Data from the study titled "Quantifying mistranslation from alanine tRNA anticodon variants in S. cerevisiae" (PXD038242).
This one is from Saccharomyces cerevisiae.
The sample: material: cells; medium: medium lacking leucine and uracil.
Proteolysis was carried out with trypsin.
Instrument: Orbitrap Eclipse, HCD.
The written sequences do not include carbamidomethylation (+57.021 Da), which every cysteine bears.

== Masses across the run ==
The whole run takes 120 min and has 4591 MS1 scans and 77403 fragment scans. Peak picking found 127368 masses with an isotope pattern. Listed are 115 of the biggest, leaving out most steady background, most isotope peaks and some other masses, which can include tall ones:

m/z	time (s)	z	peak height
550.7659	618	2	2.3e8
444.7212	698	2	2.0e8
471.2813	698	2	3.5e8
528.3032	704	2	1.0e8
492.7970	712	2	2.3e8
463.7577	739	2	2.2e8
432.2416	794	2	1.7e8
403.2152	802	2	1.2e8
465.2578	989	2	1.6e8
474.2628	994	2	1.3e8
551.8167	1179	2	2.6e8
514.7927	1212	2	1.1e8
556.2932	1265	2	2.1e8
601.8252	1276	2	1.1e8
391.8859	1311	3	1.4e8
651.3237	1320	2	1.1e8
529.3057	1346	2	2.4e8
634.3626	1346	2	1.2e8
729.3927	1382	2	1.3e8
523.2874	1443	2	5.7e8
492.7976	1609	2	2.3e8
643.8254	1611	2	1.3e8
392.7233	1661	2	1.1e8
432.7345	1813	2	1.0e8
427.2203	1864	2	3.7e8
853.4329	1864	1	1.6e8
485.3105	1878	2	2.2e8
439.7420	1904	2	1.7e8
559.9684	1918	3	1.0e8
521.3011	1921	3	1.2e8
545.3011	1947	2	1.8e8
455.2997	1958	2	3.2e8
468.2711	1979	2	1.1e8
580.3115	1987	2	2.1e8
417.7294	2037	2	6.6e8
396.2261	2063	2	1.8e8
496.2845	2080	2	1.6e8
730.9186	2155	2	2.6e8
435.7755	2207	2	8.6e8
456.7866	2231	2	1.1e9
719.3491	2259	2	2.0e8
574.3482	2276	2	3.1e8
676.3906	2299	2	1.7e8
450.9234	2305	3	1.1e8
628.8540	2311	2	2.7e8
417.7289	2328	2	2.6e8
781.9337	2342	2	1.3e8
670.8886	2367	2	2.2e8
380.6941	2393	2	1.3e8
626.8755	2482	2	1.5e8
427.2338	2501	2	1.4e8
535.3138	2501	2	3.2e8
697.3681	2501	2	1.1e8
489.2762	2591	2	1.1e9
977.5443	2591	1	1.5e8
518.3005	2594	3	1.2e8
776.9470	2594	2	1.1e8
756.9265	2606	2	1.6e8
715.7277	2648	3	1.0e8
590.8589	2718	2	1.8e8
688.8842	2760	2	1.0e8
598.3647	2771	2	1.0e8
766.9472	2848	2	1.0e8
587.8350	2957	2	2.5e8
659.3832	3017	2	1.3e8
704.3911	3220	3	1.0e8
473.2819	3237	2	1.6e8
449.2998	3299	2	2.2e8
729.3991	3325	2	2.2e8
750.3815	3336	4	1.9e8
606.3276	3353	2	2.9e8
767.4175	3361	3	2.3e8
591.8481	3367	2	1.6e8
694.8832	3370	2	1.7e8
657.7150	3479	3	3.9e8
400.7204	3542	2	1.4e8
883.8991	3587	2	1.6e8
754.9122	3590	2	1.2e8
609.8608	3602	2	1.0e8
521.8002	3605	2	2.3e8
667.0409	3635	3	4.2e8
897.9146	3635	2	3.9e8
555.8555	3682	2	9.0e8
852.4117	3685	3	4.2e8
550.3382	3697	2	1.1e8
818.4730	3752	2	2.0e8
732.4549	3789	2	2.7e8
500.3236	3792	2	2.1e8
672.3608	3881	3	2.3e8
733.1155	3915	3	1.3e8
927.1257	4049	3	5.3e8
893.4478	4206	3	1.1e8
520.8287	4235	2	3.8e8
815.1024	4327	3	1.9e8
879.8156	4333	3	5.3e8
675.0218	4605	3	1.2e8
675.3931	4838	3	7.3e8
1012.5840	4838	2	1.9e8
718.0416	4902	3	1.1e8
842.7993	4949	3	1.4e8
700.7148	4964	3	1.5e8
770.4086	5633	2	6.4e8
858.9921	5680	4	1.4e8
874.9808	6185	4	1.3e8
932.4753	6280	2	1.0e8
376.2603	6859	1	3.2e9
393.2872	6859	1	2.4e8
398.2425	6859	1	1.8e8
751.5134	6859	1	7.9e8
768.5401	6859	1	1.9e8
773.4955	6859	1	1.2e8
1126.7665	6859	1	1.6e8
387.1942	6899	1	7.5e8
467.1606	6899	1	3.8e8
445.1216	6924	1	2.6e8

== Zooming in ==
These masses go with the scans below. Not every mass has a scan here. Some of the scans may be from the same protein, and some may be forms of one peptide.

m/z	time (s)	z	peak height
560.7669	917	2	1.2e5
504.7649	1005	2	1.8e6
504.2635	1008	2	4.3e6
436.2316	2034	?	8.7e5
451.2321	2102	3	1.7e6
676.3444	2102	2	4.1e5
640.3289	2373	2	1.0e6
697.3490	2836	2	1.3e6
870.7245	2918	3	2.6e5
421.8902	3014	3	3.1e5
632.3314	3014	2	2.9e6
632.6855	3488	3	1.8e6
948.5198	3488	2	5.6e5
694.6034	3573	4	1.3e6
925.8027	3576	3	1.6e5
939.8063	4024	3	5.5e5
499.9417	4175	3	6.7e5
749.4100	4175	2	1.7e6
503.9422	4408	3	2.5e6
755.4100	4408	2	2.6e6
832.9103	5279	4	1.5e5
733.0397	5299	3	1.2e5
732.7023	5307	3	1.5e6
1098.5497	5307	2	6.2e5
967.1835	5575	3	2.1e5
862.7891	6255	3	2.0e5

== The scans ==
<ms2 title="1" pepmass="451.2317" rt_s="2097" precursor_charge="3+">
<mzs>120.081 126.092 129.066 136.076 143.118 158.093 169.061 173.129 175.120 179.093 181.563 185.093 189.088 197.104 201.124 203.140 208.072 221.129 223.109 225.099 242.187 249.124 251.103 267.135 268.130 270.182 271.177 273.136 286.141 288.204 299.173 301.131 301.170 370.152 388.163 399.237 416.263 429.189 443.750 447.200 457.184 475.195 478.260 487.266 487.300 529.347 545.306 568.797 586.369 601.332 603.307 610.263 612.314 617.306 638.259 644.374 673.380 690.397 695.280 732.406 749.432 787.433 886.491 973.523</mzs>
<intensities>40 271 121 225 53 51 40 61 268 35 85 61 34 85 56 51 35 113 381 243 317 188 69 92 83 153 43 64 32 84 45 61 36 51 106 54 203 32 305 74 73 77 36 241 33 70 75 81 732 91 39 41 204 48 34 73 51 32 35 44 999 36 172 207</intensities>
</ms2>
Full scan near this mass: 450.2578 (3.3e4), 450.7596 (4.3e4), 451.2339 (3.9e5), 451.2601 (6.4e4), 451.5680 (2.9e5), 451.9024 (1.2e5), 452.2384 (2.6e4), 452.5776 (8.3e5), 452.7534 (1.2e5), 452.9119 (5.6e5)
Ion assignments:
175.120 → y(1) +R
288.204 → y(2) +I
416.263 → y(3) +Q
529.347 → y(4) +I
586.369 → y(5) +G
749.432 → y(6) +Y
886.491 → y(7) +H
443.750 → y(7) 2+
973.523 → y(8) +S
487.266 → y(8) 2+
568.797 → y(9) 2+ +Y
612.314 → y(10) 2+ +S
129.066 → b(2) +GA
158.093 → y(1)-NH3
271.177 → y(2)-NH3
399.237 → y(3)-NH3
732.406 → y(6)-NH3
478.260 → y(8)-H2O 2+
603.307 → y(10)-H2O 2+
197.104 → int SH-CO
223.109 → int SY-CO
225.099 → int SH
251.103 → int SY
273.136 → int HY-CO
299.173 → int GIQ
301.131 → int HY
370.152 → int YSH-H2O
388.163 → int YSH
475.195 → int SYSH
136.076 → imm. Y
Candidate sequences:
1. GASYSHYGIQIR	99%
Protein: DNA-directed RNA polymerase I subunit RPA135 (RPA135, P22138)

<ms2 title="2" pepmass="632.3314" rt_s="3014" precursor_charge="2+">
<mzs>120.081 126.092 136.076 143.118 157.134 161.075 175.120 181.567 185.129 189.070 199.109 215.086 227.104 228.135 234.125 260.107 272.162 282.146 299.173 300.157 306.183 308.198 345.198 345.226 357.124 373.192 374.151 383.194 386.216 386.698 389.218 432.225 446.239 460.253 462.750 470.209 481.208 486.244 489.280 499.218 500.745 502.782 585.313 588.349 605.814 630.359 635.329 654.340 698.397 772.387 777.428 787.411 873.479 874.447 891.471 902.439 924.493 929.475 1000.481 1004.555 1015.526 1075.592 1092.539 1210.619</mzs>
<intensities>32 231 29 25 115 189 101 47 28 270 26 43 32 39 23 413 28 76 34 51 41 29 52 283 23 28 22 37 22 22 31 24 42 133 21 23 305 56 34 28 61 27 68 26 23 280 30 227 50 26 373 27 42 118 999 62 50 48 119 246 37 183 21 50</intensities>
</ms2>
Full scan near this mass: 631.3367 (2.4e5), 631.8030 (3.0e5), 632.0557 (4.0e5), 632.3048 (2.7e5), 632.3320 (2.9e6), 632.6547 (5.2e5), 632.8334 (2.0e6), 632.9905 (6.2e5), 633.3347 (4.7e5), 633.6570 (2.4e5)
Ion assignments:
175.120 → y(1) +R
345.226 → y(2) +K[Acetyl]
460.253 → y(3) +D
630.359 → y(4) +K[Acetyl]
777.428 → y(5) +F
389.218 → y(5) 2+
891.471 → y(6) +N
446.239 → y(6) 2+
1004.555 → y(7) +I
502.782 → y(7) 2+
1075.592 → y(8) +A
189.070 → b(2) +GM
260.107 → b(3) +A
373.192 → b(4) +I
874.447 → y(6)-NH3
470.209 → b(5)-NH3
161.075 → a(2)
345.198 → a(4)
157.134 → int AI-CO
185.129 → int AI
228.135 → int IN
299.173 → int AIN
432.225 → int NFK[Acetyl]
120.081 → imm. F
126.092 → imm. K(ac)-NH3
143.118 → imm. K(ac)
Candidate sequences:
1. GMAINFK[Acetyl]DK[Acetyl]R	90%
Protein: DNA-directed RNA polymerase I subunit RPA135 (RPA135, P22138)

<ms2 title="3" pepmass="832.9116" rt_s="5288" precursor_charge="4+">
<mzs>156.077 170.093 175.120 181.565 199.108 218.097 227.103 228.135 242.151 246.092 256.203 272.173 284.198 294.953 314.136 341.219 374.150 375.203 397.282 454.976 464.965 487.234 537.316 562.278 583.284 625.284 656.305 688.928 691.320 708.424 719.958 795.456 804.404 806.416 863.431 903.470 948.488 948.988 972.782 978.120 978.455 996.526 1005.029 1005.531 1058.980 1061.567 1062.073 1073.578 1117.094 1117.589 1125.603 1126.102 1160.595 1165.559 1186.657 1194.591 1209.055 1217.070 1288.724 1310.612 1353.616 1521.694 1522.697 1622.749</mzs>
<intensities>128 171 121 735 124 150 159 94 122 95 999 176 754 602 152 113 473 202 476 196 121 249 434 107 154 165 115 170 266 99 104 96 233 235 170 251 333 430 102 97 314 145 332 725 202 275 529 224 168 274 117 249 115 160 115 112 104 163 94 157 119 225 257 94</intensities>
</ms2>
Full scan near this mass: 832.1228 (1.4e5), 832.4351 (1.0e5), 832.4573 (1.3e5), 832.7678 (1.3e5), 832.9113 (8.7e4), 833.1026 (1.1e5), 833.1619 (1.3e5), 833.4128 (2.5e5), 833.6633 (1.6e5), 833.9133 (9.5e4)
Ion assignments:
156.077 → y(1) +H
625.284 → y(5)
1165.559 → y(10)
583.284 → y(10) 2+
1521.694 → y(14)
1622.749 → y(15) +T
978.455 → y(18) 2+ +PVH
1217.070 → y(22) 2+
1353.616 → y(24) 2+ +SW
978.120 → y(26) 3+ +PE
284.198 → b(2) +K[Acetyl]L
397.282 → b(3) +L
256.203 → a(2)
314.136 → int PES
341.219 → int LLN
1522.697 → y(14) isotope
Candidate sequences:
1. K[Acetyl]LLPESWGFLCPVHTPDGSPCGLLNHFAH	90%
Protein: DNA-directed RNA polymerase I subunit RPA135 (RPA135, P22138)

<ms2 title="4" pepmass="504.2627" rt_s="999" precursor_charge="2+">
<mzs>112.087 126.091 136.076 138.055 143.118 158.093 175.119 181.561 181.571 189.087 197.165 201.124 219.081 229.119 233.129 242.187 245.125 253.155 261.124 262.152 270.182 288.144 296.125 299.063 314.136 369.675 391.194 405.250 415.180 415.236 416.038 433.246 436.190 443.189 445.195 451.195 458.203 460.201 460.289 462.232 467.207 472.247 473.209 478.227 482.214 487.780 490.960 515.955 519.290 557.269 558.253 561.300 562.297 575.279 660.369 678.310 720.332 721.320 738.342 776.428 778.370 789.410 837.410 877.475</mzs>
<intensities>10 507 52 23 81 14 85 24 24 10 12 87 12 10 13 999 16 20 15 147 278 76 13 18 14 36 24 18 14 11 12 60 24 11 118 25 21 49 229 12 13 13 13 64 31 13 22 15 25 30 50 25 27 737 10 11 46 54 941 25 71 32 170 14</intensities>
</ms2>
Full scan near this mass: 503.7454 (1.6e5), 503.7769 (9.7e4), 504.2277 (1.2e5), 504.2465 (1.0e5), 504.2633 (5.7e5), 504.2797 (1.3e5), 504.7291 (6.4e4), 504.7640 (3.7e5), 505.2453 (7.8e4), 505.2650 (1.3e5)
Ion assignments:
175.119 → y(1) +R
262.152 → y(2) +S
391.194 → y(3) +E
478.227 → y(4) +S
575.279 → y(5) +P
288.144 → y(5) 2+
738.342 → y(6) +Y
369.675 → y(6) 2+
837.410 → y(7) +V
270.182 → b(2) +K[Acetyl]V
433.246 → b(3) +Y
158.093 → y(1)-NH3
245.125 → y(2)-NH3
557.269 → y(5)-H2O
558.253 → y(5)-NH3
720.332 → y(6)-H2O
721.320 → y(6)-NH3
253.155 → b(2)-NH3
415.236 → b(3)-H2O
143.118 → a(1)
242.187 → a(2)
405.250 → a(3)
233.129 → int YP-CO
261.124 → int YP
296.125 → int PSE-H2O
314.136 → int PSE
112.087 → imm. R-NH3
126.091 → imm. K(ac)-NH3
136.076 → imm. Y
Candidate sequences:
1. K[Acetyl]VYPSESR	98%
Protein: DNA-directed RNA polymerase I subunit RPA135 (RPA135, P22138)

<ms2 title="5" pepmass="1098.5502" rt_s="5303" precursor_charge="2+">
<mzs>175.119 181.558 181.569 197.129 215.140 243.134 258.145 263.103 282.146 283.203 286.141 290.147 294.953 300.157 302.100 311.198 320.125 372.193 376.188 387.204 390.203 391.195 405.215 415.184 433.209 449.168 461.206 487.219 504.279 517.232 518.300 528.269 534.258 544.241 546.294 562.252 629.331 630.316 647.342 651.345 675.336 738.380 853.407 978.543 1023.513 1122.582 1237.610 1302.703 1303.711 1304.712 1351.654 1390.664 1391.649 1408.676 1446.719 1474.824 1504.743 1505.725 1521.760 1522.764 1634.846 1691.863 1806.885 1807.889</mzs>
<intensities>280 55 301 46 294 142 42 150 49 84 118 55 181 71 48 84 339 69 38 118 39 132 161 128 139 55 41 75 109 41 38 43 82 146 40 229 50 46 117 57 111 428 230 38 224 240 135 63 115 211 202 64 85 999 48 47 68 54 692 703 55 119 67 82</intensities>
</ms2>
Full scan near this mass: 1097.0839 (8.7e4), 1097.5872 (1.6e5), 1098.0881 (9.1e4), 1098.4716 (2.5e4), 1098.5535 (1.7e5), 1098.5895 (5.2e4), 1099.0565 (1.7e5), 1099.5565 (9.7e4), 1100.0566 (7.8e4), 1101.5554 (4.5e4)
Ion assignments:
175.119 → y(1) +R
290.147 → y(2) +D
391.195 → y(3) +T
504.279 → y(4) +L
651.345 → y(5) +F
738.380 → y(6) +S
853.407 → y(7) +D
1023.513 → y(8) +K[Acetyl]
1122.582 → y(9) +V
1237.610 → y(10) +D
1351.654 → y(11) +N
1408.676 → y(12) +G
1521.760 → y(13) +I
1634.846 → y(14) +I
1691.863 → y(15) +G
1806.885 → y(16) +D
243.134 → b(2) +EI
390.203 → b(3) +F
562.252 → b(5) +DG
675.336 → b(6) +I
1390.664 → y(12)-H2O
1391.649 → y(12)-NH3
1504.743 → y(13)-NH3
372.193 → b(3)-H2O
487.219 → b(4)-H2O
544.241 → b(5)-H2O
215.140 → a(2)
534.258 → a(5)
647.342 → a(6)
258.145 → int K[Acetyl]D-CO
263.103 → int FD
286.141 → int K[Acetyl]D
320.125 → int FDG
376.188 → int IFD
433.209 → int IFDG
1522.764 → y(13) isotope
1807.889 → y(16) isotope
Candidate sequences:
1. EIFDGIIGNDVK[Acetyl]DSFLTDR	99%
Protein: DNA-directed RNA polymerase I subunit RPA135 (RPA135, P22138)

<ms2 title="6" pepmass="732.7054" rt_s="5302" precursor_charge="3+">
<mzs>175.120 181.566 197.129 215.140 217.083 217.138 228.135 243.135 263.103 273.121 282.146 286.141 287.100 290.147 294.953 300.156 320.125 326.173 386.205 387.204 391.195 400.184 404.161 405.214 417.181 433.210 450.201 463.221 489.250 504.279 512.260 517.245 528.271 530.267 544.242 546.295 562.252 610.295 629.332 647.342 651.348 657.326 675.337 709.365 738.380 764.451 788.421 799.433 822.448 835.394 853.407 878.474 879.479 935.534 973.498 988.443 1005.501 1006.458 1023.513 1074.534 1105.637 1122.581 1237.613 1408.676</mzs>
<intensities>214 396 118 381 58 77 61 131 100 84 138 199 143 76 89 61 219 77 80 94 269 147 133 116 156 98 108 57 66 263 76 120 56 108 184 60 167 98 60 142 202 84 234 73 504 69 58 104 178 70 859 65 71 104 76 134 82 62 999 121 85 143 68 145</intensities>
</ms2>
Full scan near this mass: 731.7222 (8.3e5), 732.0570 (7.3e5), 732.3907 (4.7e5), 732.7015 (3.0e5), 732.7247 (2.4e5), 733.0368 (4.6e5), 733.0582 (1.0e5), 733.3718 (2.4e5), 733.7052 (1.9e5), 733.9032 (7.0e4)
The same neutral mass as scan 5, at another charge and at about the same time. Recurring here: scan 5's y(4), y(5), y(6), y(7), y(8), y(9), y(10) and y(12).
Ion assignments:
175.120 → y(1) +R
290.147 → y(2) +D
391.195 → y(3) +T
504.279 → y(4) +L
651.348 → y(5) +F
738.380 → y(6) +S
853.407 → y(7) +D
1023.513 → y(8) +K[Acetyl]
512.260 → y(8) 2+
1122.581 → y(9) +V
1237.613 → y(10) +D
1408.676 → y(12) +GN
243.135 → b(2) +EI
562.252 → b(5) +FDG
675.337 → b(6) +I
788.421 → b(7) +I
273.121 → y(2)-NH3
835.394 → y(7)-H2O
1005.501 → y(8)-H2O
544.242 → b(5)-H2O
657.326 → b(6)-H2O
215.140 → a(2)
647.342 → a(6)
217.083 → int TD
263.103 → int FD
286.141 → int K[Acetyl]D
287.100 → int GND
320.125 → int FDG
400.184 → int IGND
433.210 → int IFDG
463.221 → int DSFL
Candidate sequences:
1. EIFDGIIGNDVK[Acetyl]DSFLTDR	99%
Protein: DNA-directed RNA polymerase I subunit RPA135 (RPA135, P22138)

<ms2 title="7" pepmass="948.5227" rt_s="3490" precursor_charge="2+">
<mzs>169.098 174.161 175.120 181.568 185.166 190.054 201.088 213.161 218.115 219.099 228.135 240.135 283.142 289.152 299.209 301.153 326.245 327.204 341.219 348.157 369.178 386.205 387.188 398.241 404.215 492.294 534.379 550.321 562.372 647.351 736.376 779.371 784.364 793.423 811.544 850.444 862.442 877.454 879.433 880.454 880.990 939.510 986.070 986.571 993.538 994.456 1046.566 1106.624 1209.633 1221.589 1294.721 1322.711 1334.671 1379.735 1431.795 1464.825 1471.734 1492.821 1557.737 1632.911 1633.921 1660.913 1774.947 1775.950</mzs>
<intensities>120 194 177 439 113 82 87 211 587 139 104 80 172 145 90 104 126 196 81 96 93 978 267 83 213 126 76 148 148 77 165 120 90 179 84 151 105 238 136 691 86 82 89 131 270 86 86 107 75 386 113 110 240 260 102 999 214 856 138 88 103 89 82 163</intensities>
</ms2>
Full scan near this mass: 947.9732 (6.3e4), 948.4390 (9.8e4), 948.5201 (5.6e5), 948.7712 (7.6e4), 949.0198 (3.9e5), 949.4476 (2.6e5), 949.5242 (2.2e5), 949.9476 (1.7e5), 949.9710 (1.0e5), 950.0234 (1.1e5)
Ion assignments:
175.120 → y(1) +R
492.294 → y(3) +K[Acetyl]F
879.433 → y(7)
994.456 → y(8) +D
1221.589 → y(10) +GK[Acetyl]
1334.671 → y(11) +L
1471.734 → y(12) +H
736.376 → y(12) 2+
213.161 → b(2) +IV
326.245 → b(3) +L
562.372 → b(5) +VH
185.166 → a(2)
534.379 → a(5)
939.510 → precursor-H2O 2+
Candidate sequences:
1. IVLVHLGK[Acetyl]DGSQDK[Acetyl]FR	85%
Protein: DNA-directed RNA polymerase I subunit RPA135 (RPA135, P22138)

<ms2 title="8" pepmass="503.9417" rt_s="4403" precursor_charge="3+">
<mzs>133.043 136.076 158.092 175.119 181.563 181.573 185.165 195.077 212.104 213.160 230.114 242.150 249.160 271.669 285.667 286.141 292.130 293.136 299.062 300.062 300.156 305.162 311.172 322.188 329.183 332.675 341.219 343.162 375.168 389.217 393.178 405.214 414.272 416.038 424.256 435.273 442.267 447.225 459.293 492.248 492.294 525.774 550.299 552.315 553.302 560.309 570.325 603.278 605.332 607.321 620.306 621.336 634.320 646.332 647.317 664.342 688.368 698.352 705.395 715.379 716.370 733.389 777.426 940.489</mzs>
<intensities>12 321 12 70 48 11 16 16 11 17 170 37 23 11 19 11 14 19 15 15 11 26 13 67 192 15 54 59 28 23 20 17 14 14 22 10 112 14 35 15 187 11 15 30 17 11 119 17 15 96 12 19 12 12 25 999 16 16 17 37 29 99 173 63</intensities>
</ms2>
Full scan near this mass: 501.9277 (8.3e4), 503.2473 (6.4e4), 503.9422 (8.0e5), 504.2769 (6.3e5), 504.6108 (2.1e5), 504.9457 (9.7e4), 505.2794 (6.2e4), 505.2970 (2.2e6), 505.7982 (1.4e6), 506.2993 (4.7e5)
Ion assignments:
175.119 → y(1) +R
322.188 → y(2) +F
492.294 → y(3) +K[Acetyl]
607.321 → y(4) +D
664.342 → y(5) +G
332.675 → y(5) 2+
777.426 → y(6) +L
389.217 → y(6) 2+
940.489 → y(7) +Y
230.114 → b(2) +TQ
329.183 → b(3) +V
442.267 → b(4) +L
570.325 → b(5) +Q
733.389 → b(6) +Y
158.092 → y(1)-NH3
305.162 → y(2)-NH3
646.332 → y(5)-H2O
647.317 → y(5)-NH3
525.774 → y(8)-H2O 2+
212.104 → b(2)-H2O
311.172 → b(3)-H2O
424.256 → b(4)-H2O
552.315 → b(5)-H2O
553.302 → b(5)-NH3
715.379 → b(6)-H2O
414.272 → a(4)
705.395 → a(6)
185.165 → int VL-CO
213.160 → int VL
242.150 → int LQ
286.141 → int DK[Acetyl]
292.130 → int QY
341.219 → int QVL
343.162 → int GDK[Acetyl]
405.214 → int LQY
136.076 → imm. Y
Candidate sequences:
1. TQVLQYLGDK[Acetyl]FR	99%
Protein: DNA-directed RNA polymerase I subunit RPA135 (RPA135, P22138)

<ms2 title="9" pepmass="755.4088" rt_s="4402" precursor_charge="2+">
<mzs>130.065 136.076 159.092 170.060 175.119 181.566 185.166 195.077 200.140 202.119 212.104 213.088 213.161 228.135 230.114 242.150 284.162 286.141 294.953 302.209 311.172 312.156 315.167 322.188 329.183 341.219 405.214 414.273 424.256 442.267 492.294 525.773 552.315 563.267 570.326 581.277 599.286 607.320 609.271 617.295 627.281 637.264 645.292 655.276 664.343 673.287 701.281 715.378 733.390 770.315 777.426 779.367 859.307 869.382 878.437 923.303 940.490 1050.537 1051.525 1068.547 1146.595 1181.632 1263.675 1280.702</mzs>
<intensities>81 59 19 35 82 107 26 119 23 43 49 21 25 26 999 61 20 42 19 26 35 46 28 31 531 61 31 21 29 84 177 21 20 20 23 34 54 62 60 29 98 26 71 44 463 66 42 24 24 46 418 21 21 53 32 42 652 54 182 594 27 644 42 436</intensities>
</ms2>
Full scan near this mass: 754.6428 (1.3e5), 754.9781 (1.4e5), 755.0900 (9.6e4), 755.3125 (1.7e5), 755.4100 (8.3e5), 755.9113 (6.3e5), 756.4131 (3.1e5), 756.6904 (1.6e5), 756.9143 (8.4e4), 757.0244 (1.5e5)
The same neutral mass as scan 8, at another charge and at about the same time. Recurring here: scan 8's b(6), y(1), y(2), y(3), y(4), y(5), y(6) and y(7).
Ion assignments:
175.119 → y(1) +R
322.188 → y(2) +F
492.294 → y(3) +K[Acetyl]
607.320 → y(4) +D
664.343 → y(5) +G
777.426 → y(6) +L
940.490 → y(7) +Y
1068.547 → y(8) +Q
1181.632 → y(9) +L
1280.702 → y(10) +V
230.114 → b(2) +TQ
329.183 → b(3) +V
442.267 → b(4) +L
570.326 → b(5) +Q
733.390 → b(6) +Y
1050.537 → y(8)-H2O
1051.525 → y(8)-NH3
525.773 → y(8)-H2O 2+
1263.675 → y(10)-NH3
212.104 → b(2)-H2O
213.088 → b(2)-NH3
311.172 → b(3)-H2O
312.156 → b(3)-NH3
424.256 → b(4)-H2O
552.315 → b(5)-H2O
715.378 → b(6)-H2O
202.119 → a(2)
414.273 → a(4)
185.166 → int VL-CO
200.140 → int QV-CO
213.161 → int VL
228.135 → int QV
242.150 → int LQ
286.141 → int DK[Acetyl]
341.219 → int QVL
405.214 → int LQY
136.076 → imm. Y
Candidate sequences:
1. TQVLQYLGDK[Acetyl]FR	99%
Protein: DNA-directed RNA polymerase I subunit RPA135 (RPA135, P22138)

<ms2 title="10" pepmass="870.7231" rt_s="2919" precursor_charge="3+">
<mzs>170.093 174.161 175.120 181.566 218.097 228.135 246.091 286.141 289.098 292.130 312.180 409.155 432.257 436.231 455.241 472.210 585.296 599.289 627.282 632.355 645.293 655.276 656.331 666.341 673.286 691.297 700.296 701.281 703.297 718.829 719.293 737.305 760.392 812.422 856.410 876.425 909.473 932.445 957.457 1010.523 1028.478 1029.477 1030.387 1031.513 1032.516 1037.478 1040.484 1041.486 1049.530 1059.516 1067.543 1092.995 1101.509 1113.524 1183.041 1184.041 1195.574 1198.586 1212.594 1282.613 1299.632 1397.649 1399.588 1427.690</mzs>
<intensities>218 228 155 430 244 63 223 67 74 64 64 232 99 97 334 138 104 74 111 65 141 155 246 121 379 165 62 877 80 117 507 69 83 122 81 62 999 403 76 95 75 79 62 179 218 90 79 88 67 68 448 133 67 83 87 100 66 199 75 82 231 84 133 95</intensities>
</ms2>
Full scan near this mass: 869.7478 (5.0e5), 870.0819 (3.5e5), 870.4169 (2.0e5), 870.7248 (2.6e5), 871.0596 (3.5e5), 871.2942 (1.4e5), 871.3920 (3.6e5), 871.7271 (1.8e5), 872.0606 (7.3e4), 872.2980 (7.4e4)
Ion assignments:
175.120 → y(1) +R
312.180 → y(2) +H
472.210 → y(3) +C
585.296 → y(4) +L
656.331 → y(5) +A
812.422 → y(7) +GV
909.473 → y(8) +P
455.241 → y(8) 2+
1010.523 → y(9) +T
1067.543 → y(10) +G
1198.586 → y(11) +M
1299.632 → y(12) +T
1427.690 → y(13) +Q
957.457 → y(17) 2+
1037.478 → y(18) 2+ +C
1101.509 → y(19) 2+ +Q
1183.041 → y(20) 2+ +Y
246.091 → b(2) +NM
409.155 → b(3) +Y
1049.530 → y(10)-H2O
1282.613 → y(12)-NH3
1028.478 → y(18)-H2O 2+
1092.995 → y(19)-NH3 2+
218.097 → a(2)
228.135 → int GK[Acetyl]
289.098 → int QC
292.130 → int YQ
Candidate sequences:
1. NMYQCQMGK[Acetyl]QTMGTPGVALCHR	99%
Protein: DNA-directed RNA polymerase I subunit RPA135 (RPA135, P22138)

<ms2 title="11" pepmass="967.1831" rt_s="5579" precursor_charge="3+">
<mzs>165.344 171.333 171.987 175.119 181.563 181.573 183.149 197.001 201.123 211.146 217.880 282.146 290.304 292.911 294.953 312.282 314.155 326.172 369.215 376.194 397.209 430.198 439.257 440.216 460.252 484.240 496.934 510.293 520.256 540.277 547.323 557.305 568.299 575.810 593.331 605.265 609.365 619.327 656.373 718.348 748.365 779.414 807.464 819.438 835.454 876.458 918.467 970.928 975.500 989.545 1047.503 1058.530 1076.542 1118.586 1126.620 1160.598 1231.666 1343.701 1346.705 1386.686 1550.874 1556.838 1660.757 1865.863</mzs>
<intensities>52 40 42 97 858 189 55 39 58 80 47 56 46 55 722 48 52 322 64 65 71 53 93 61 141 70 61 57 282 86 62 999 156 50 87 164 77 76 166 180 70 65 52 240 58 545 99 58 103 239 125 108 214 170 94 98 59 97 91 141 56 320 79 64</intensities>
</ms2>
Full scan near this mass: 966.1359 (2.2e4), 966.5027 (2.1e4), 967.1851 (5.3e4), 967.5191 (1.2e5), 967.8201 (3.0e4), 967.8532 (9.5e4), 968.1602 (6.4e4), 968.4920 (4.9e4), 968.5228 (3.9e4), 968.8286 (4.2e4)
Ion assignments:
175.119 → y(1) +R
460.252 → y(4) +PST
557.305 → y(5) +P
656.373 → y(6) +V
819.438 → y(7) +Y
876.458 → y(8) +G
989.545 → y(9) +I
1118.586 → y(10) +E
1231.666 → y(11) +L
1346.705 → y(12) +D
1556.838 → y(14) +PI
520.256 → b(3) +YWK[Acetyl]
619.327 → b(4) +V
748.365 → b(5) +E
975.500 → b(7) +GK[Acetyl]
1076.542 → b(8) +T
1343.701 → b(11) +PGL
540.277 → y(5)-NH3
1058.530 → b(8)-H2O
183.149 → int LP-CO
211.146 → int LP
282.146 → int PPS
326.172 → int PID
369.215 → int K[Acetyl]TP
439.257 → int LPID
568.299 → int PIDLE
593.331 → int PGLPID
Candidate sequences:
1. YWK[Acetyl]VEGK[Acetyl]TPGLPIDLEIGYVPPSTR	85%
Protein: DNA-directed RNA polymerase I subunit RPA135 (RPA135, P22138)

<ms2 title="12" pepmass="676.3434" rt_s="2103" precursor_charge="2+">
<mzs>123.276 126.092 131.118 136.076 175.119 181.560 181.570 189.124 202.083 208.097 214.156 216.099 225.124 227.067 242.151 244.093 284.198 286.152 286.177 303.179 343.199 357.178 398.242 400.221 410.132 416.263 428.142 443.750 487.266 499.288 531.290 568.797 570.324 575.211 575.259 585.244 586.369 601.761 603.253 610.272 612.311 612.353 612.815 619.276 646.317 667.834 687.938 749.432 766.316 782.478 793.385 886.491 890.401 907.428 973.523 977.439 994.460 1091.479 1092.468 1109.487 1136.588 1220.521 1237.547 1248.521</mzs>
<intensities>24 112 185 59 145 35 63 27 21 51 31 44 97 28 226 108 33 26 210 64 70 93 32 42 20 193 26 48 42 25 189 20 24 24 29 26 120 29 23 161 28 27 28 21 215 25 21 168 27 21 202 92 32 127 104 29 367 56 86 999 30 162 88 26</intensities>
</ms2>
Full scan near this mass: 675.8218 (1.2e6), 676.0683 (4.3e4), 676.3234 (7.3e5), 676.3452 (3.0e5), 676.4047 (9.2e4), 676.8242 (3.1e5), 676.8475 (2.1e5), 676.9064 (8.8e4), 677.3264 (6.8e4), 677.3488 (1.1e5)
Same neutral mass as scan 1, in a different charge state and at about the same time. Recurring here: that scan's y(5), y(6), y(7), y(7) 2+, y(8), y(8) 2+, y(9) 2+ and y(10) 2+.
Ion assignments:
175.119 → y(1) +R
416.263 → y(3) +QI
586.369 → y(5) +GI
749.432 → y(6) +Y
886.491 → y(7) +H
443.750 → y(7) 2+
973.523 → y(8) +S
487.266 → y(8) 2+
1136.588 → y(9) +Y
568.797 → y(9) 2+
612.311 → y(10) 2+ +S
216.099 → b(3) +GAS
603.253 → b(6) +YSH
766.316 → b(7) +Y
585.244 → b(6)-H2O
575.259 → a(6)
667.834 → precursor-NH3 2+
136.076 → imm. Y
612.815 → y(10) 2+ isotope
Candidate sequences:
1. GASYSHYGIQIR	90%
2. GASYSHYGIIQR	10%
The peaks leave doubt about the order of one residue pair.
Protein: DNA-directed RNA polymerase I subunit RPA135 (RPA135, P22138)

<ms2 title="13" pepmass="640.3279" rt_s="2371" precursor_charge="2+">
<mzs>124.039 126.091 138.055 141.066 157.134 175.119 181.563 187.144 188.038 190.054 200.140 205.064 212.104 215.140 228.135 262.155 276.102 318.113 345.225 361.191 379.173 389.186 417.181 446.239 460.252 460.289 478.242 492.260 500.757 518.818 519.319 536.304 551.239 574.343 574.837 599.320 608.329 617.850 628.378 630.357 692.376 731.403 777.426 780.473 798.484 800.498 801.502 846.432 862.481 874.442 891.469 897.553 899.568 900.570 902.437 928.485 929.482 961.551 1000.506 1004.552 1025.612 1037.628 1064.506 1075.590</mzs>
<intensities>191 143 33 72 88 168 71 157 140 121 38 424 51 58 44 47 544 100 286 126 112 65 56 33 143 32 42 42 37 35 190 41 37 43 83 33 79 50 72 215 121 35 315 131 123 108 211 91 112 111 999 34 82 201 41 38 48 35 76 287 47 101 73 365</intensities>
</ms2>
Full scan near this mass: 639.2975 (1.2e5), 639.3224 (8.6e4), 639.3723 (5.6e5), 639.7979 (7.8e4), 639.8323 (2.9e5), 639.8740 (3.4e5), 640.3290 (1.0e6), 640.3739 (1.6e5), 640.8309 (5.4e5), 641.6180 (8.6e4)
Compared with scan 2, this peptide measures about 15.99 Da heavier. The peaks in common include scan 2's y(2), y(3), y(4), y(5), y(6), y(6) 2+, y(7) and y(8). Shifted by that mass: that scan's b(2) to 205.064, b(3) to 276.102, b(4) to 389.186.
Ion assignments:
175.119 → y(1) +R
345.225 → y(2) +K[Acetyl]
460.252 → y(3) +D
630.357 → y(4) +K[Acetyl]
777.426 → y(5) +F
891.469 → y(6) +N
446.239 → y(6) 2+
1004.552 → y(7) +I
1075.590 → y(8) +A
205.064 → b(2) +GM[Oxidation]
276.102 → b(3) +A
389.186 → b(4) +I
874.442 → y(6)-NH3
141.066 → b(2)-CH4SO
212.104 → b(3)-CH4SO
361.191 → a(4)
608.329 → precursor-CH4SO 2+
200.140 → int IN-CO
228.135 → int IN
126.091 → imm. K(ac)-NH3
Candidate sequences:
1. GM[Oxidation]AINFK[Acetyl]DK[Acetyl]R	90%
Protein: DNA-directed RNA polymerase I subunit RPA135 (RPA135, P22138)

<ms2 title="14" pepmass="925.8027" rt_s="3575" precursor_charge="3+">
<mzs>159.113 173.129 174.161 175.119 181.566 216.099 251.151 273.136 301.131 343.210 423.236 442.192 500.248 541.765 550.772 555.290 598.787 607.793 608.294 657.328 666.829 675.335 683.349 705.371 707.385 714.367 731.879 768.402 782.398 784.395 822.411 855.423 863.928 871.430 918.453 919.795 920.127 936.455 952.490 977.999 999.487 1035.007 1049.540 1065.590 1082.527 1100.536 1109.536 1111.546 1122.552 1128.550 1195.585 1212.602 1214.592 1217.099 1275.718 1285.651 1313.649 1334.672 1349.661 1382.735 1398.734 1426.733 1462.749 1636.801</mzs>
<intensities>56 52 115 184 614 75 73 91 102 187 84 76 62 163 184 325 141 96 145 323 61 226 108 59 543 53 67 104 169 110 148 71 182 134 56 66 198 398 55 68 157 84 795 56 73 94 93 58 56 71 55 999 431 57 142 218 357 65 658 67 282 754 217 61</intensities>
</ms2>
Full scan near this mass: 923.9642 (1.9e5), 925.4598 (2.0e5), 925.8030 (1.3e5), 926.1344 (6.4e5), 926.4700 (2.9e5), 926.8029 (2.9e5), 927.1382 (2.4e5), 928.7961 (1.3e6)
Ion assignments:
175.119 → y(1) +R
423.236 → y(3) +TF
707.385 → y(6) +GQV
822.411 → y(7) +D
936.455 → y(8) +N
1049.540 → y(9) +L
1212.602 → y(10) +Y
1349.661 → y(11) +H
675.335 → y(11) 2+
1462.749 → y(12) +L
731.879 → y(12) 2+
1217.099 → y(21) 2+
343.210 → b(3) +SVR
555.290 → b(5) +PD
683.349 → b(6) +Q
784.395 → b(7) +T
871.430 → b(8) +S
999.487 → b(9) +Q
500.248 → b(9) 2+
1100.536 → b(10) +T
550.772 → b(10) 2+
607.793 → b(11) 2+ +N
1313.649 → b(12) +V
657.328 → b(12) 2+
1426.733 → b(13) +L
782.398 → b(14) 2+ +H
863.928 → b(15) 2+ +Y
1035.007 → b(18) 2+ +LND
918.453 → y(8)-H2O
1195.585 → y(10)-NH3
1082.527 → b(10)-H2O
541.765 → b(10)-H2O 2+
598.787 → b(11)-H2O 2+
855.423 → b(15)-NH3 2+
159.113 → a(2)
1285.651 → a(12)
1398.734 → a(13)
919.795 → precursor-H2O 3+
920.127 → precursor-NH3 3+
216.099 → int SQ
251.151 → int LH
273.136 → int HY-CO
301.131 → int HY
442.192 → int PDQT
Candidate sequences:
1. SVRPDQTSQTNVLHYLNDGQVTFR	99%
Protein: DNA-directed RNA polymerase I subunit RPA135 (RPA135, P22138)

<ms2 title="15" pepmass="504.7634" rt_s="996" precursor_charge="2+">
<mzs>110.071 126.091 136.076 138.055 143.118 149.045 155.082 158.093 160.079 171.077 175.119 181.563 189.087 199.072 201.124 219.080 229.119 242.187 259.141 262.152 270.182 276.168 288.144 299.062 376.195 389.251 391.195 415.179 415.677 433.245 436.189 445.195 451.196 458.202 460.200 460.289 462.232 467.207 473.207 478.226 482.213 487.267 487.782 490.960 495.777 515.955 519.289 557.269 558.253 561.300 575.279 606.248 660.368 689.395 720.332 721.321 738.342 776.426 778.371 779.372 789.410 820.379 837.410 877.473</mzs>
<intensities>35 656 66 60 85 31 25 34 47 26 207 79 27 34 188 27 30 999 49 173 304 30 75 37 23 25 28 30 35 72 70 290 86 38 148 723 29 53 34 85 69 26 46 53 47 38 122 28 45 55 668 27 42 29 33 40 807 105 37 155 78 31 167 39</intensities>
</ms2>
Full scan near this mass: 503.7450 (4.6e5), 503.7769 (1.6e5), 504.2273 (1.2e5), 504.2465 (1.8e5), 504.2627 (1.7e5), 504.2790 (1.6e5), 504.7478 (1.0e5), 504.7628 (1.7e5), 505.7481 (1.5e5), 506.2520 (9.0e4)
Ion assignments:
175.119 → y(1) +R
262.152 → y(2) +S
391.195 → y(3) +E
478.226 → y(4) +S
575.279 → y(5) +P
288.144 → y(5) 2+
738.342 → y(6) +Y
837.410 → y(7) +V
270.182 → b(2) +K[Acetyl]V
433.245 → b(3) +Y
158.093 → y(1)-NH3
557.269 → y(5)-H2O
558.253 → y(5)-NH3
720.332 → y(6)-H2O
721.321 → y(6)-NH3
820.379 → y(7)-NH3
143.118 → a(1)
242.187 → a(2)
126.091 → imm. K(ac)-NH3
136.076 → imm. Y
Candidate sequences:
1. K[Acetyl]VYPSESR selected as M+1	98%
Protein: DNA-directed RNA polymerase I subunit RPA135 (RPA135, P22138)

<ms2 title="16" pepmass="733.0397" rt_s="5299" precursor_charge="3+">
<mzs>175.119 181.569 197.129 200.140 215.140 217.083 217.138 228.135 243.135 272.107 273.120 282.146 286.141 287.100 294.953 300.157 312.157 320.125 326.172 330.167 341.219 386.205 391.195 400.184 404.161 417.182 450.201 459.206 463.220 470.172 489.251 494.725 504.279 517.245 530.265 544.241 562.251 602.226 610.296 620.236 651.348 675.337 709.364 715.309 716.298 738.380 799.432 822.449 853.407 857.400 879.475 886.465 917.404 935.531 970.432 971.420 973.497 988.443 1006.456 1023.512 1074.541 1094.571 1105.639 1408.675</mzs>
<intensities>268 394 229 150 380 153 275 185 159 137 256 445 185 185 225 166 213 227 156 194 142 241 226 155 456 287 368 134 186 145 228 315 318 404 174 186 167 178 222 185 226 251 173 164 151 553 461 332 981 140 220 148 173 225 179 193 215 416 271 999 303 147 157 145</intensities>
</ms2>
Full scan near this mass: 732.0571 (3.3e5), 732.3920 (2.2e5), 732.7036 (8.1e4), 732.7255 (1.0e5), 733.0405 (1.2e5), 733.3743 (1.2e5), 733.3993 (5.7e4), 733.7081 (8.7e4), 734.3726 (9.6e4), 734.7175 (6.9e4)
Ion assignments:
175.119 → y(1) +R
391.195 → y(3) +TD
504.279 → y(4) +L
651.348 → y(5) +F
738.380 → y(6) +S
853.407 → y(7) +D
1023.512 → y(8) +K[Acetyl]
1408.675 → y(12)
243.135 → b(2) +EI
562.251 → b(5) +FDG
675.337 → b(6) +I
273.120 → y(2)-NH3
544.241 → b(5)-H2O
215.140 → a(2)
286.141 → int DGI
287.100 → int GND
312.157 → int LTD-H2O
320.125 → int FDG
330.167 → int LTD
341.219 → int GIIG
400.184 → int IGND
463.220 → int DSFL
Candidate sequences:
1. EIFDGIIGNDVK[Acetyl]DSFLTDR selected as M+1	99%
Protein: DNA-directed RNA polymerase I subunit RPA135 (RPA135, P22138)

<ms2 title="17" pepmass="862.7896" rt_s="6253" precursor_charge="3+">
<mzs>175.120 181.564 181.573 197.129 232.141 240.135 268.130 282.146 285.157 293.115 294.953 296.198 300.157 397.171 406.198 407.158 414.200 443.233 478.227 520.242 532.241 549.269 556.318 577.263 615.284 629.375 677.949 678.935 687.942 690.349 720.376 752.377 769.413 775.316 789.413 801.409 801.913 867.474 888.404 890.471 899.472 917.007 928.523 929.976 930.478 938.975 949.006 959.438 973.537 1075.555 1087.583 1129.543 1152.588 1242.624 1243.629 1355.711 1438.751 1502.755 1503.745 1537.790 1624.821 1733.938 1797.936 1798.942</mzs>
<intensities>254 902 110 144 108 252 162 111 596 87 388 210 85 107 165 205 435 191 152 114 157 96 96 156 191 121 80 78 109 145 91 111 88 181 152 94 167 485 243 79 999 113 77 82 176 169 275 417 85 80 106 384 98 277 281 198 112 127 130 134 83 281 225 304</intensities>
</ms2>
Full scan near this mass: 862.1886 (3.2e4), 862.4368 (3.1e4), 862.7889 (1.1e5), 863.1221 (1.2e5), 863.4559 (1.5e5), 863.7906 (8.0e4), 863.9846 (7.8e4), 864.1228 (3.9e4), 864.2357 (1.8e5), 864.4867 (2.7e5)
Ion assignments:
175.120 → y(1) +R
478.227 → y(4) +TSD
615.284 → y(5) +H
775.316 → y(6) +C
888.404 → y(7) +L
959.438 → y(8) +A
1129.543 → y(9) +K[Acetyl]
1242.624 → y(10) +L
1355.711 → y(11) +I
1502.755 → y(12) +M[Oxidation]
801.409 → y(13) 2+ +V
1797.936 → y(15) +PV
899.472 → y(15) 2+
949.006 → y(16) 2+ +V
285.157 → b(2) +K[Acetyl]N
414.200 → b(3) +E
577.263 → b(4) +Y
690.349 → b(5) +L
789.413 → b(6) +V
1438.751 → y(12)-CH4SO
769.413 → y(13)-CH4SO 2+
1733.938 → y(15)-CH4SO
867.474 → y(15)-CH4SO 2+
890.471 → y(15)-H2O 2+
917.007 → y(16)-CH4SO 2+
268.130 → b(2)-NH3
397.171 → b(3)-NH3
549.269 → a(4)
197.129 → int VP
293.115 → int EY
296.198 → int VPV
406.198 → int EYL
407.158 → int NEY
443.233 → int PVVM[Oxidation]
520.242 → int NEYL
556.318 → int PVVM[Oxidation]I
801.913 → y(13) 2+ isotope
1243.629 → y(10) isotope
1798.942 → y(15) isotope
Candidate sequences:
1. K[Acetyl]NEYLVPVVM[Oxidation]ILK[Acetyl]ALCHTSDR	90%
Protein: DNA-directed RNA polymerase I subunit RPA135 (RPA135, P22138)

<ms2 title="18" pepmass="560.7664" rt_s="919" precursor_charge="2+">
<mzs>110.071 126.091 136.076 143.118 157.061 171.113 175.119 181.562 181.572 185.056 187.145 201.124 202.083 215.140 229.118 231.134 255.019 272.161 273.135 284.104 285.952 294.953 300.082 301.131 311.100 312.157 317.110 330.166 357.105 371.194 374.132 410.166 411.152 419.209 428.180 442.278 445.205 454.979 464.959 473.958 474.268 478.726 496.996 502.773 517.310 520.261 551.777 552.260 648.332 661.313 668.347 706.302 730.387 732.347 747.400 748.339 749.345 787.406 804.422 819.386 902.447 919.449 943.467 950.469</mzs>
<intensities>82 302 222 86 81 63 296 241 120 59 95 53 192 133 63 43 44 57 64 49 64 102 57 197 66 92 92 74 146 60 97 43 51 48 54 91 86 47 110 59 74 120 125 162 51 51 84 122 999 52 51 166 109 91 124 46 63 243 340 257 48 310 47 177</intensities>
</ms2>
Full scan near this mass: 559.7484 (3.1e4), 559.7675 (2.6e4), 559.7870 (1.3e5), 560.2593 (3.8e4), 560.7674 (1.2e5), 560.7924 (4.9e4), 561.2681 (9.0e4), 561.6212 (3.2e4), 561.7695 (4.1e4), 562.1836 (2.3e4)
Ion assignments:
175.119 → y(1) +R
474.268 → y(4) +AVE
648.332 → y(6) +SS
747.400 → y(7) +V
804.422 → y(8) +G
919.449 → y(9) +D
202.083 → b(2) +SN
317.110 → b(3) +D
374.132 → b(4) +G
185.056 → b(2)-NH3
300.082 → b(3)-NH3
357.105 → b(4)-NH3
143.118 → int AV-CO
171.113 → int AV
201.124 → int VE-CO
229.118 → int VE
Candidate sequences:
1. SNDGVSSAVER	99%
Protein: DNA-directed RNA polymerase I subunit RPA135 (RPA135, P22138)

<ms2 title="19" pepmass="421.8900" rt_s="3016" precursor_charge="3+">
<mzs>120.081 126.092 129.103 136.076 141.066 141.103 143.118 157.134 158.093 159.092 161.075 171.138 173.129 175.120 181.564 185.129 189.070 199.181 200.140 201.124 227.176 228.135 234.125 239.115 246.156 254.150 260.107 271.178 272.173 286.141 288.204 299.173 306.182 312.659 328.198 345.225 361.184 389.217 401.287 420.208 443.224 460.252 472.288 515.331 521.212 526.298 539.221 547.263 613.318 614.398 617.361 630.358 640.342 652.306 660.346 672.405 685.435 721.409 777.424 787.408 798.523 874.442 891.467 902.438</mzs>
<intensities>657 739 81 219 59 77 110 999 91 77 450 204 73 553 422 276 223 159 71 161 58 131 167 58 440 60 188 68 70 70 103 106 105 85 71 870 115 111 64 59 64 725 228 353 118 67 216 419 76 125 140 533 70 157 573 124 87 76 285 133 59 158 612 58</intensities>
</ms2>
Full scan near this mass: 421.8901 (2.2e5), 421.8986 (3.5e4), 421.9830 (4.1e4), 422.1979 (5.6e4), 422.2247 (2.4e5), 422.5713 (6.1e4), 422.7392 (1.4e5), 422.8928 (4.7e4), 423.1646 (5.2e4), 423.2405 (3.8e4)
The same neutral mass as scan 2, at another charge and at about the same time. Recurring here: that scan's b(3), y(1), y(2), y(3), y(4), y(5), y(5) 2+ and y(6).
Ion assignments:
175.120 → y(1) +R
345.225 → y(2) +K[Acetyl]
460.252 → y(3) +D
630.358 → y(4) +K[Acetyl]
777.424 → y(5) +F
389.217 → y(5) 2+
891.467 → y(6) +N
189.070 → b(2) +GM
260.107 → b(3) +A
158.093 → y(1)-NH3
328.198 → y(2)-NH3
443.224 → y(3)-NH3
874.442 → y(6)-NH3
161.075 → a(2)
299.173 → int AIN
120.081 → imm. F
126.092 → imm. K(ac)-NH3
143.118 → imm. K(ac)
Candidate sequences:
1. GMAINFK[Acetyl]DK[Acetyl]R	90%
Protein: DNA-directed RNA polymerase I subunit RPA135 (RPA135, P22138)

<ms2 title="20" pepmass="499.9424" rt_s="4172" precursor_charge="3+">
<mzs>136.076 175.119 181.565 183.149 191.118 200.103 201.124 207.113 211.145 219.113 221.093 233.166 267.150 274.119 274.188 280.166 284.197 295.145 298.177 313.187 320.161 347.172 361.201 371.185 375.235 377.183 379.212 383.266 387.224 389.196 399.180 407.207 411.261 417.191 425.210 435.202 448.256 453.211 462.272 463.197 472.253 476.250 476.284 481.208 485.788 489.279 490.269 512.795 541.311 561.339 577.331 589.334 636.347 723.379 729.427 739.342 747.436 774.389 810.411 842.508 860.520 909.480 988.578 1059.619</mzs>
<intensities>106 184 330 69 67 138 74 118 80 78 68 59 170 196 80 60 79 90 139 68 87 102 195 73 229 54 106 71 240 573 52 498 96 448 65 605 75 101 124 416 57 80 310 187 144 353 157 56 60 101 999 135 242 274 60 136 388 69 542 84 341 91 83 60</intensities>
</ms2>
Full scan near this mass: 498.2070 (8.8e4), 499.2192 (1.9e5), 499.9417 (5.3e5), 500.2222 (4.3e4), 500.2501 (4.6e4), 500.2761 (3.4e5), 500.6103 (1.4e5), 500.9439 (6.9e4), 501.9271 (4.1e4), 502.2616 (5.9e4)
Ion assignments:
175.119 → y(1) +R
274.188 → y(2) +V
375.235 → y(3) +T
476.284 → y(4) +T
577.331 → y(5) +T
747.436 → y(6) +K[Acetyl]
860.520 → y(7) +L
988.578 → y(8) +Q
1059.619 → y(9) +A
280.166 → y(5)-H2O 2+
729.427 → y(6)-H2O
842.508 → y(7)-H2O
485.788 → y(8)-H2O 2+
274.119 → b(3)-H2O
313.187 → int AQL
347.172 → int FAQ
453.211 → int SFFA
Candidate sequences:
1. GSFFAQLK[Acetyl]TTTVR	99%
Protein: DNA-directed RNA polymerase I subunit RPA135 (RPA135, P22138)

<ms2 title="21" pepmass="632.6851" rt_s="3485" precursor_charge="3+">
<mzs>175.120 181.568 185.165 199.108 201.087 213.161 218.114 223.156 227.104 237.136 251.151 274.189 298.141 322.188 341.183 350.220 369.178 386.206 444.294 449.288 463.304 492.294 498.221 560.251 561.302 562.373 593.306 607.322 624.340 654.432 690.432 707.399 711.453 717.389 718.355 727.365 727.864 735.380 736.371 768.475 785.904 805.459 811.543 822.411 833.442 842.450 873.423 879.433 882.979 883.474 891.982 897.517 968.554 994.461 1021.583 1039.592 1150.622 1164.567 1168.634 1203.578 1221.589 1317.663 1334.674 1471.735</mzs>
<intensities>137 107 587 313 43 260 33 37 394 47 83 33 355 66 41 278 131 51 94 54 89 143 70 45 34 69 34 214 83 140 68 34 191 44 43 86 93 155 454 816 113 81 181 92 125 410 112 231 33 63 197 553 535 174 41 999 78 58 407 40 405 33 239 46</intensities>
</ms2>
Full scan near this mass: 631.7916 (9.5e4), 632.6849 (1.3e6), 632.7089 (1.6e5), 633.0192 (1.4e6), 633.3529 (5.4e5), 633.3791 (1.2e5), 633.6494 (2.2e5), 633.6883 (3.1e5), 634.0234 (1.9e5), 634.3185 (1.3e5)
The same neutral mass as scan 7, at another charge and at about the same time. Recurring here: scan 7's y(1), y(3), y(7), y(8), y(10), y(11), y(12) and y(12) 2+.
Ion assignments:
175.120 → y(1) +R
322.188 → y(2) +F
492.294 → y(3) +K[Acetyl]
607.322 → y(4) +D
735.380 → y(5) +Q
822.411 → y(6) +S
879.433 → y(7) +G
994.461 → y(8) +D
1164.567 → y(9) +K[Acetyl]
1221.589 → y(10) +G
1334.674 → y(11) +L
1471.735 → y(12) +H
736.371 → y(12) 2+
785.904 → y(13) 2+ +V
842.450 → y(14) 2+ +L
891.982 → y(15) 2+ +V
213.161 → b(2) +IV
562.373 → b(5) +LVH
718.355 → y(5)-NH3
1203.578 → y(10)-H2O
727.365 → y(12)-H2O 2+
727.864 → y(12)-NH3 2+
833.442 → y(14)-H2O 2+
882.979 → y(15)-H2O 2+
883.474 → y(15)-NH3 2+
185.165 → a(2)
223.156 → int HL-CO
237.136 → int VH
251.151 → int HL
350.220 → int LVH
449.288 → int VLVH
463.304 → int LVHL
Candidate sequences:
1. IVLVHLGK[Acetyl]DGSQDK[Acetyl]FR	90%
Protein: DNA-directed RNA polymerase I subunit RPA135 (RPA135, P22138)

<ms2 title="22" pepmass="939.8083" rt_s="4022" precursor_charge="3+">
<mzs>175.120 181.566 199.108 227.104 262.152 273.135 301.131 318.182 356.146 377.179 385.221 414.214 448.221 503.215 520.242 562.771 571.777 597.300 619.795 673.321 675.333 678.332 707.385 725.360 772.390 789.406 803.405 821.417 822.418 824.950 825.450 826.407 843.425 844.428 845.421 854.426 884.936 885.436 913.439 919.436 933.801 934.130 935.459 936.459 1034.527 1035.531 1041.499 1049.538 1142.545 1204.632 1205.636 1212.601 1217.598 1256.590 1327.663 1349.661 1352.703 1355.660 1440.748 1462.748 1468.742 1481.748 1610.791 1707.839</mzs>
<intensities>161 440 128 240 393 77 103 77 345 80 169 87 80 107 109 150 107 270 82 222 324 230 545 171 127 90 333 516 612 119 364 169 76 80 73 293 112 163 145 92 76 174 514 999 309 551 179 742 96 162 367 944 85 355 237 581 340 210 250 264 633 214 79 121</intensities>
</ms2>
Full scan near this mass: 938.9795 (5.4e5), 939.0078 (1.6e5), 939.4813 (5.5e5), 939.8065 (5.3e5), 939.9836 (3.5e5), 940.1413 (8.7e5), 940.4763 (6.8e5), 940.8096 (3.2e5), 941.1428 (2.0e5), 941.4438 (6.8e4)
Against scan 14, this peptide measures about 42.02 Da heavier. The peaks in common include scan 14's y(6), y(7), y(8), y(9), y(10), y(11), y(11) 2+ and y(12). Moved by the same mass: that scan's b(3) to 385.221, b(5) to 597.300, b(6) to 725.360, b(7) to 826.407, b(8) to 913.439.
Ion assignments:
175.120 → y(1) +R
707.385 → y(6)
822.418 → y(7) +D
936.459 → y(8) +N
1049.538 → y(9) +L
1212.601 → y(10) +Y
1349.661 → y(11) +H
675.333 → y(11) 2+
1462.748 → y(12) +L
385.221 → b(3) +[Acetyl]-SVR
597.300 → b(5) +PD
725.360 → b(6) +Q
826.407 → b(7) +T
913.439 → b(8) +S
1041.499 → b(9) +Q
1142.545 → b(10) +T
571.777 → b(10) 2+
1256.590 → b(11) +N
1355.660 → b(12) +V
678.332 → b(12) 2+
1468.742 → b(13) +L
803.405 → b(14) 2+ +H
884.936 → b(15) 2+ +Y
919.436 → y(8)-NH3
448.221 → b(8)-H2O 2+
562.771 → b(10)-H2O 2+
619.795 → b(11)-H2O 2+
1327.663 → a(12)
1440.748 → a(13)
933.801 → precursor-H2O 3+
934.130 → precursor-NH3 3+
273.135 → int HY-CO
301.131 → int HY
414.214 → int LHY
885.436 → b(15) 2+ isotope
Candidate sequences:
1. [Acetyl]-SVRPDQTSQTNVLHYLNDGQVTFR	70%
Protein: DNA-directed RNA polymerase I subunit RPA135 (RPA135, P22138), if the peptide is right

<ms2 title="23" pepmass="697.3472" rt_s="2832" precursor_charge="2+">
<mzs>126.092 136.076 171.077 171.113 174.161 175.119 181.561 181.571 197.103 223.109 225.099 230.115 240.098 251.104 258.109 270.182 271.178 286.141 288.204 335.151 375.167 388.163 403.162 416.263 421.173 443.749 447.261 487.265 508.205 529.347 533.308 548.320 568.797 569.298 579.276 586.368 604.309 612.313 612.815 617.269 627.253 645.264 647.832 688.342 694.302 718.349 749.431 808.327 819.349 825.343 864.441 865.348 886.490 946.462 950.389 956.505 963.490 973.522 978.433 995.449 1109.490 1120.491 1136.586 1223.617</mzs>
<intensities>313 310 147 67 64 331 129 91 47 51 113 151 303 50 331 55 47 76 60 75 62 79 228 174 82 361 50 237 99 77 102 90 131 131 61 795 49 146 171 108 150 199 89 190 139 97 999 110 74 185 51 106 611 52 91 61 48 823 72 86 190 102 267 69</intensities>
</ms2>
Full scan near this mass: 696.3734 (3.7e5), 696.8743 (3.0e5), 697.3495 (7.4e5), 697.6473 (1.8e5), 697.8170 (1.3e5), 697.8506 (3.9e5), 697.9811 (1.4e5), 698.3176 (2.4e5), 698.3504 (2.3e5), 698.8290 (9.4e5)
Relative to scan 1, the neutral mass is about 42.01 Da heavier. Recurring here: scan 1's y(5), y(6), y(7), y(7) 2+, y(8), y(8) 2+, y(9) 2+ and y(10) 2+. Moved by the same mass: scan 1's b(2) to 171.077.
Ion assignments:
175.119 → y(1) +R
288.204 → y(2) +I
416.263 → y(3) +Q
529.347 → y(4) +I
586.368 → y(5) +G
749.431 → y(6) +Y
886.490 → y(7) +H
443.749 → y(7) 2+
973.522 → y(8) +S
487.265 → y(8) 2+
1136.586 → y(9) +Y
568.797 → y(9) 2+
1223.617 → y(10) +S
612.313 → y(10) 2+
647.832 → y(11) 2+ +A
171.077 → b(2) +[Acetyl]-GA
258.109 → b(3) +S
421.173 → b(4) +Y
508.205 → b(5) +S
645.264 → b(6) +H
808.327 → b(7) +Y
865.348 → b(8) +G
978.433 → b(9) +I
271.178 → y(2)-NH3
956.505 → y(8)-NH3
240.098 → b(3)-H2O
403.162 → b(4)-H2O
627.253 → b(6)-H2O
230.115 → a(3)
617.269 → a(6)
688.342 → precursor-H2O 2+
171.113 → int GI
197.103 → int SH-CO
223.109 → int SY-CO
225.099 → int SH
251.104 → int SY
388.163 → int YSH
136.076 → imm. Y
569.298 → y(9) 2+ isotope
612.815 → y(10) 2+ isotope
Candidate sequences:
1. [Acetyl]-GASYSHYGIQIR	90%
Protein: DNA-directed RNA polymerase I subunit RPA135 (RPA135, P22138)

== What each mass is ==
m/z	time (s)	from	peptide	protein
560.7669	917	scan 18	SNDGVSSAVER	RPA135
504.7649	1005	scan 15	K[Acetyl]VYPSESR selected as M+1	RPA135
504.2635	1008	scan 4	K[Acetyl]VYPSESR	RPA135
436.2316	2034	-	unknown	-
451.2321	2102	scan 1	GASYSHYGIQIR	RPA135
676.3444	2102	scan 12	GASYSHYGIQIR	RPA135
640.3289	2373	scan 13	GM[Oxidation]AINFK[Acetyl]DK[Acetyl]R	RPA135
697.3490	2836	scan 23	[Acetyl]-GASYSHYGIQIR	RPA135
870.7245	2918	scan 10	NMYQCQMGK[Acetyl]QTMGTPGVALCHR	RPA135
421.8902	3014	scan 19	GMAINFK[Acetyl]DK[Acetyl]R	RPA135
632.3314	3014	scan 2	GMAINFK[Acetyl]DK[Acetyl]R	RPA135
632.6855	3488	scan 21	IVLVHLGK[Acetyl]DGSQDK[Acetyl]FR	RPA135
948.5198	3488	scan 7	IVLVHLGK[Acetyl]DGSQDK[Acetyl]FR	RPA135
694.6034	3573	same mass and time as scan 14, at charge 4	SVRPDQTSQTNVLHYLNDGQVTFR	RPA135
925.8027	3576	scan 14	SVRPDQTSQTNVLHYLNDGQVTFR	RPA135
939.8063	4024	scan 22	[Acetyl]-SVRPDQTSQTNVLHYLNDGQVTFR (uncertain)	RPA135, if the peptide is right
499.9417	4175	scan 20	GSFFAQLK[Acetyl]TTTVR	RPA135
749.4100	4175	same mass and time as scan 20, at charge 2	GSFFAQLK[Acetyl]TTTVR	RPA135
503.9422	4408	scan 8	TQVLQYLGDK[Acetyl]FR	RPA135
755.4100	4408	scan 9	TQVLQYLGDK[Acetyl]FR	RPA135
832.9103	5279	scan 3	K[Acetyl]LLPESWGFLCPVHTPDGSPCGLLNHFAH	RPA135
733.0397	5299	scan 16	EIFDGIIGNDVK[Acetyl]DSFLTDR selected as M+1	RPA135
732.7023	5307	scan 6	EIFDGIIGNDVK[Acetyl]DSFLTDR	RPA135
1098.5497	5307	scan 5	EIFDGIIGNDVK[Acetyl]DSFLTDR	RPA135
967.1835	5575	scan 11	YWK[Acetyl]VEGK[Acetyl]TPGLPIDLEIGYVPPSTR	RPA135
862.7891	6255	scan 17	K[Acetyl]NEYLVPVVM[Oxidation]ILK[Acetyl]ALCHTSDR	RPA135

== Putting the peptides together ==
- Scans 1, 2, 3, 4, 5, 6, 7, 8, 9, 10, 11, 12, 13, 14, 15, 16, 17, 18, 19, 20, 21 and 23: 13 peptides of DNA-directed RNA polymerase I subunit RPA135 (RPA135, P22138). These scans cover residues 109-127, 226-261, 266-305, 324-335, 357-372, 435-444, 506-547, 610-634 and 715-736 of its 1203 residues. Scan 22 may belong here too.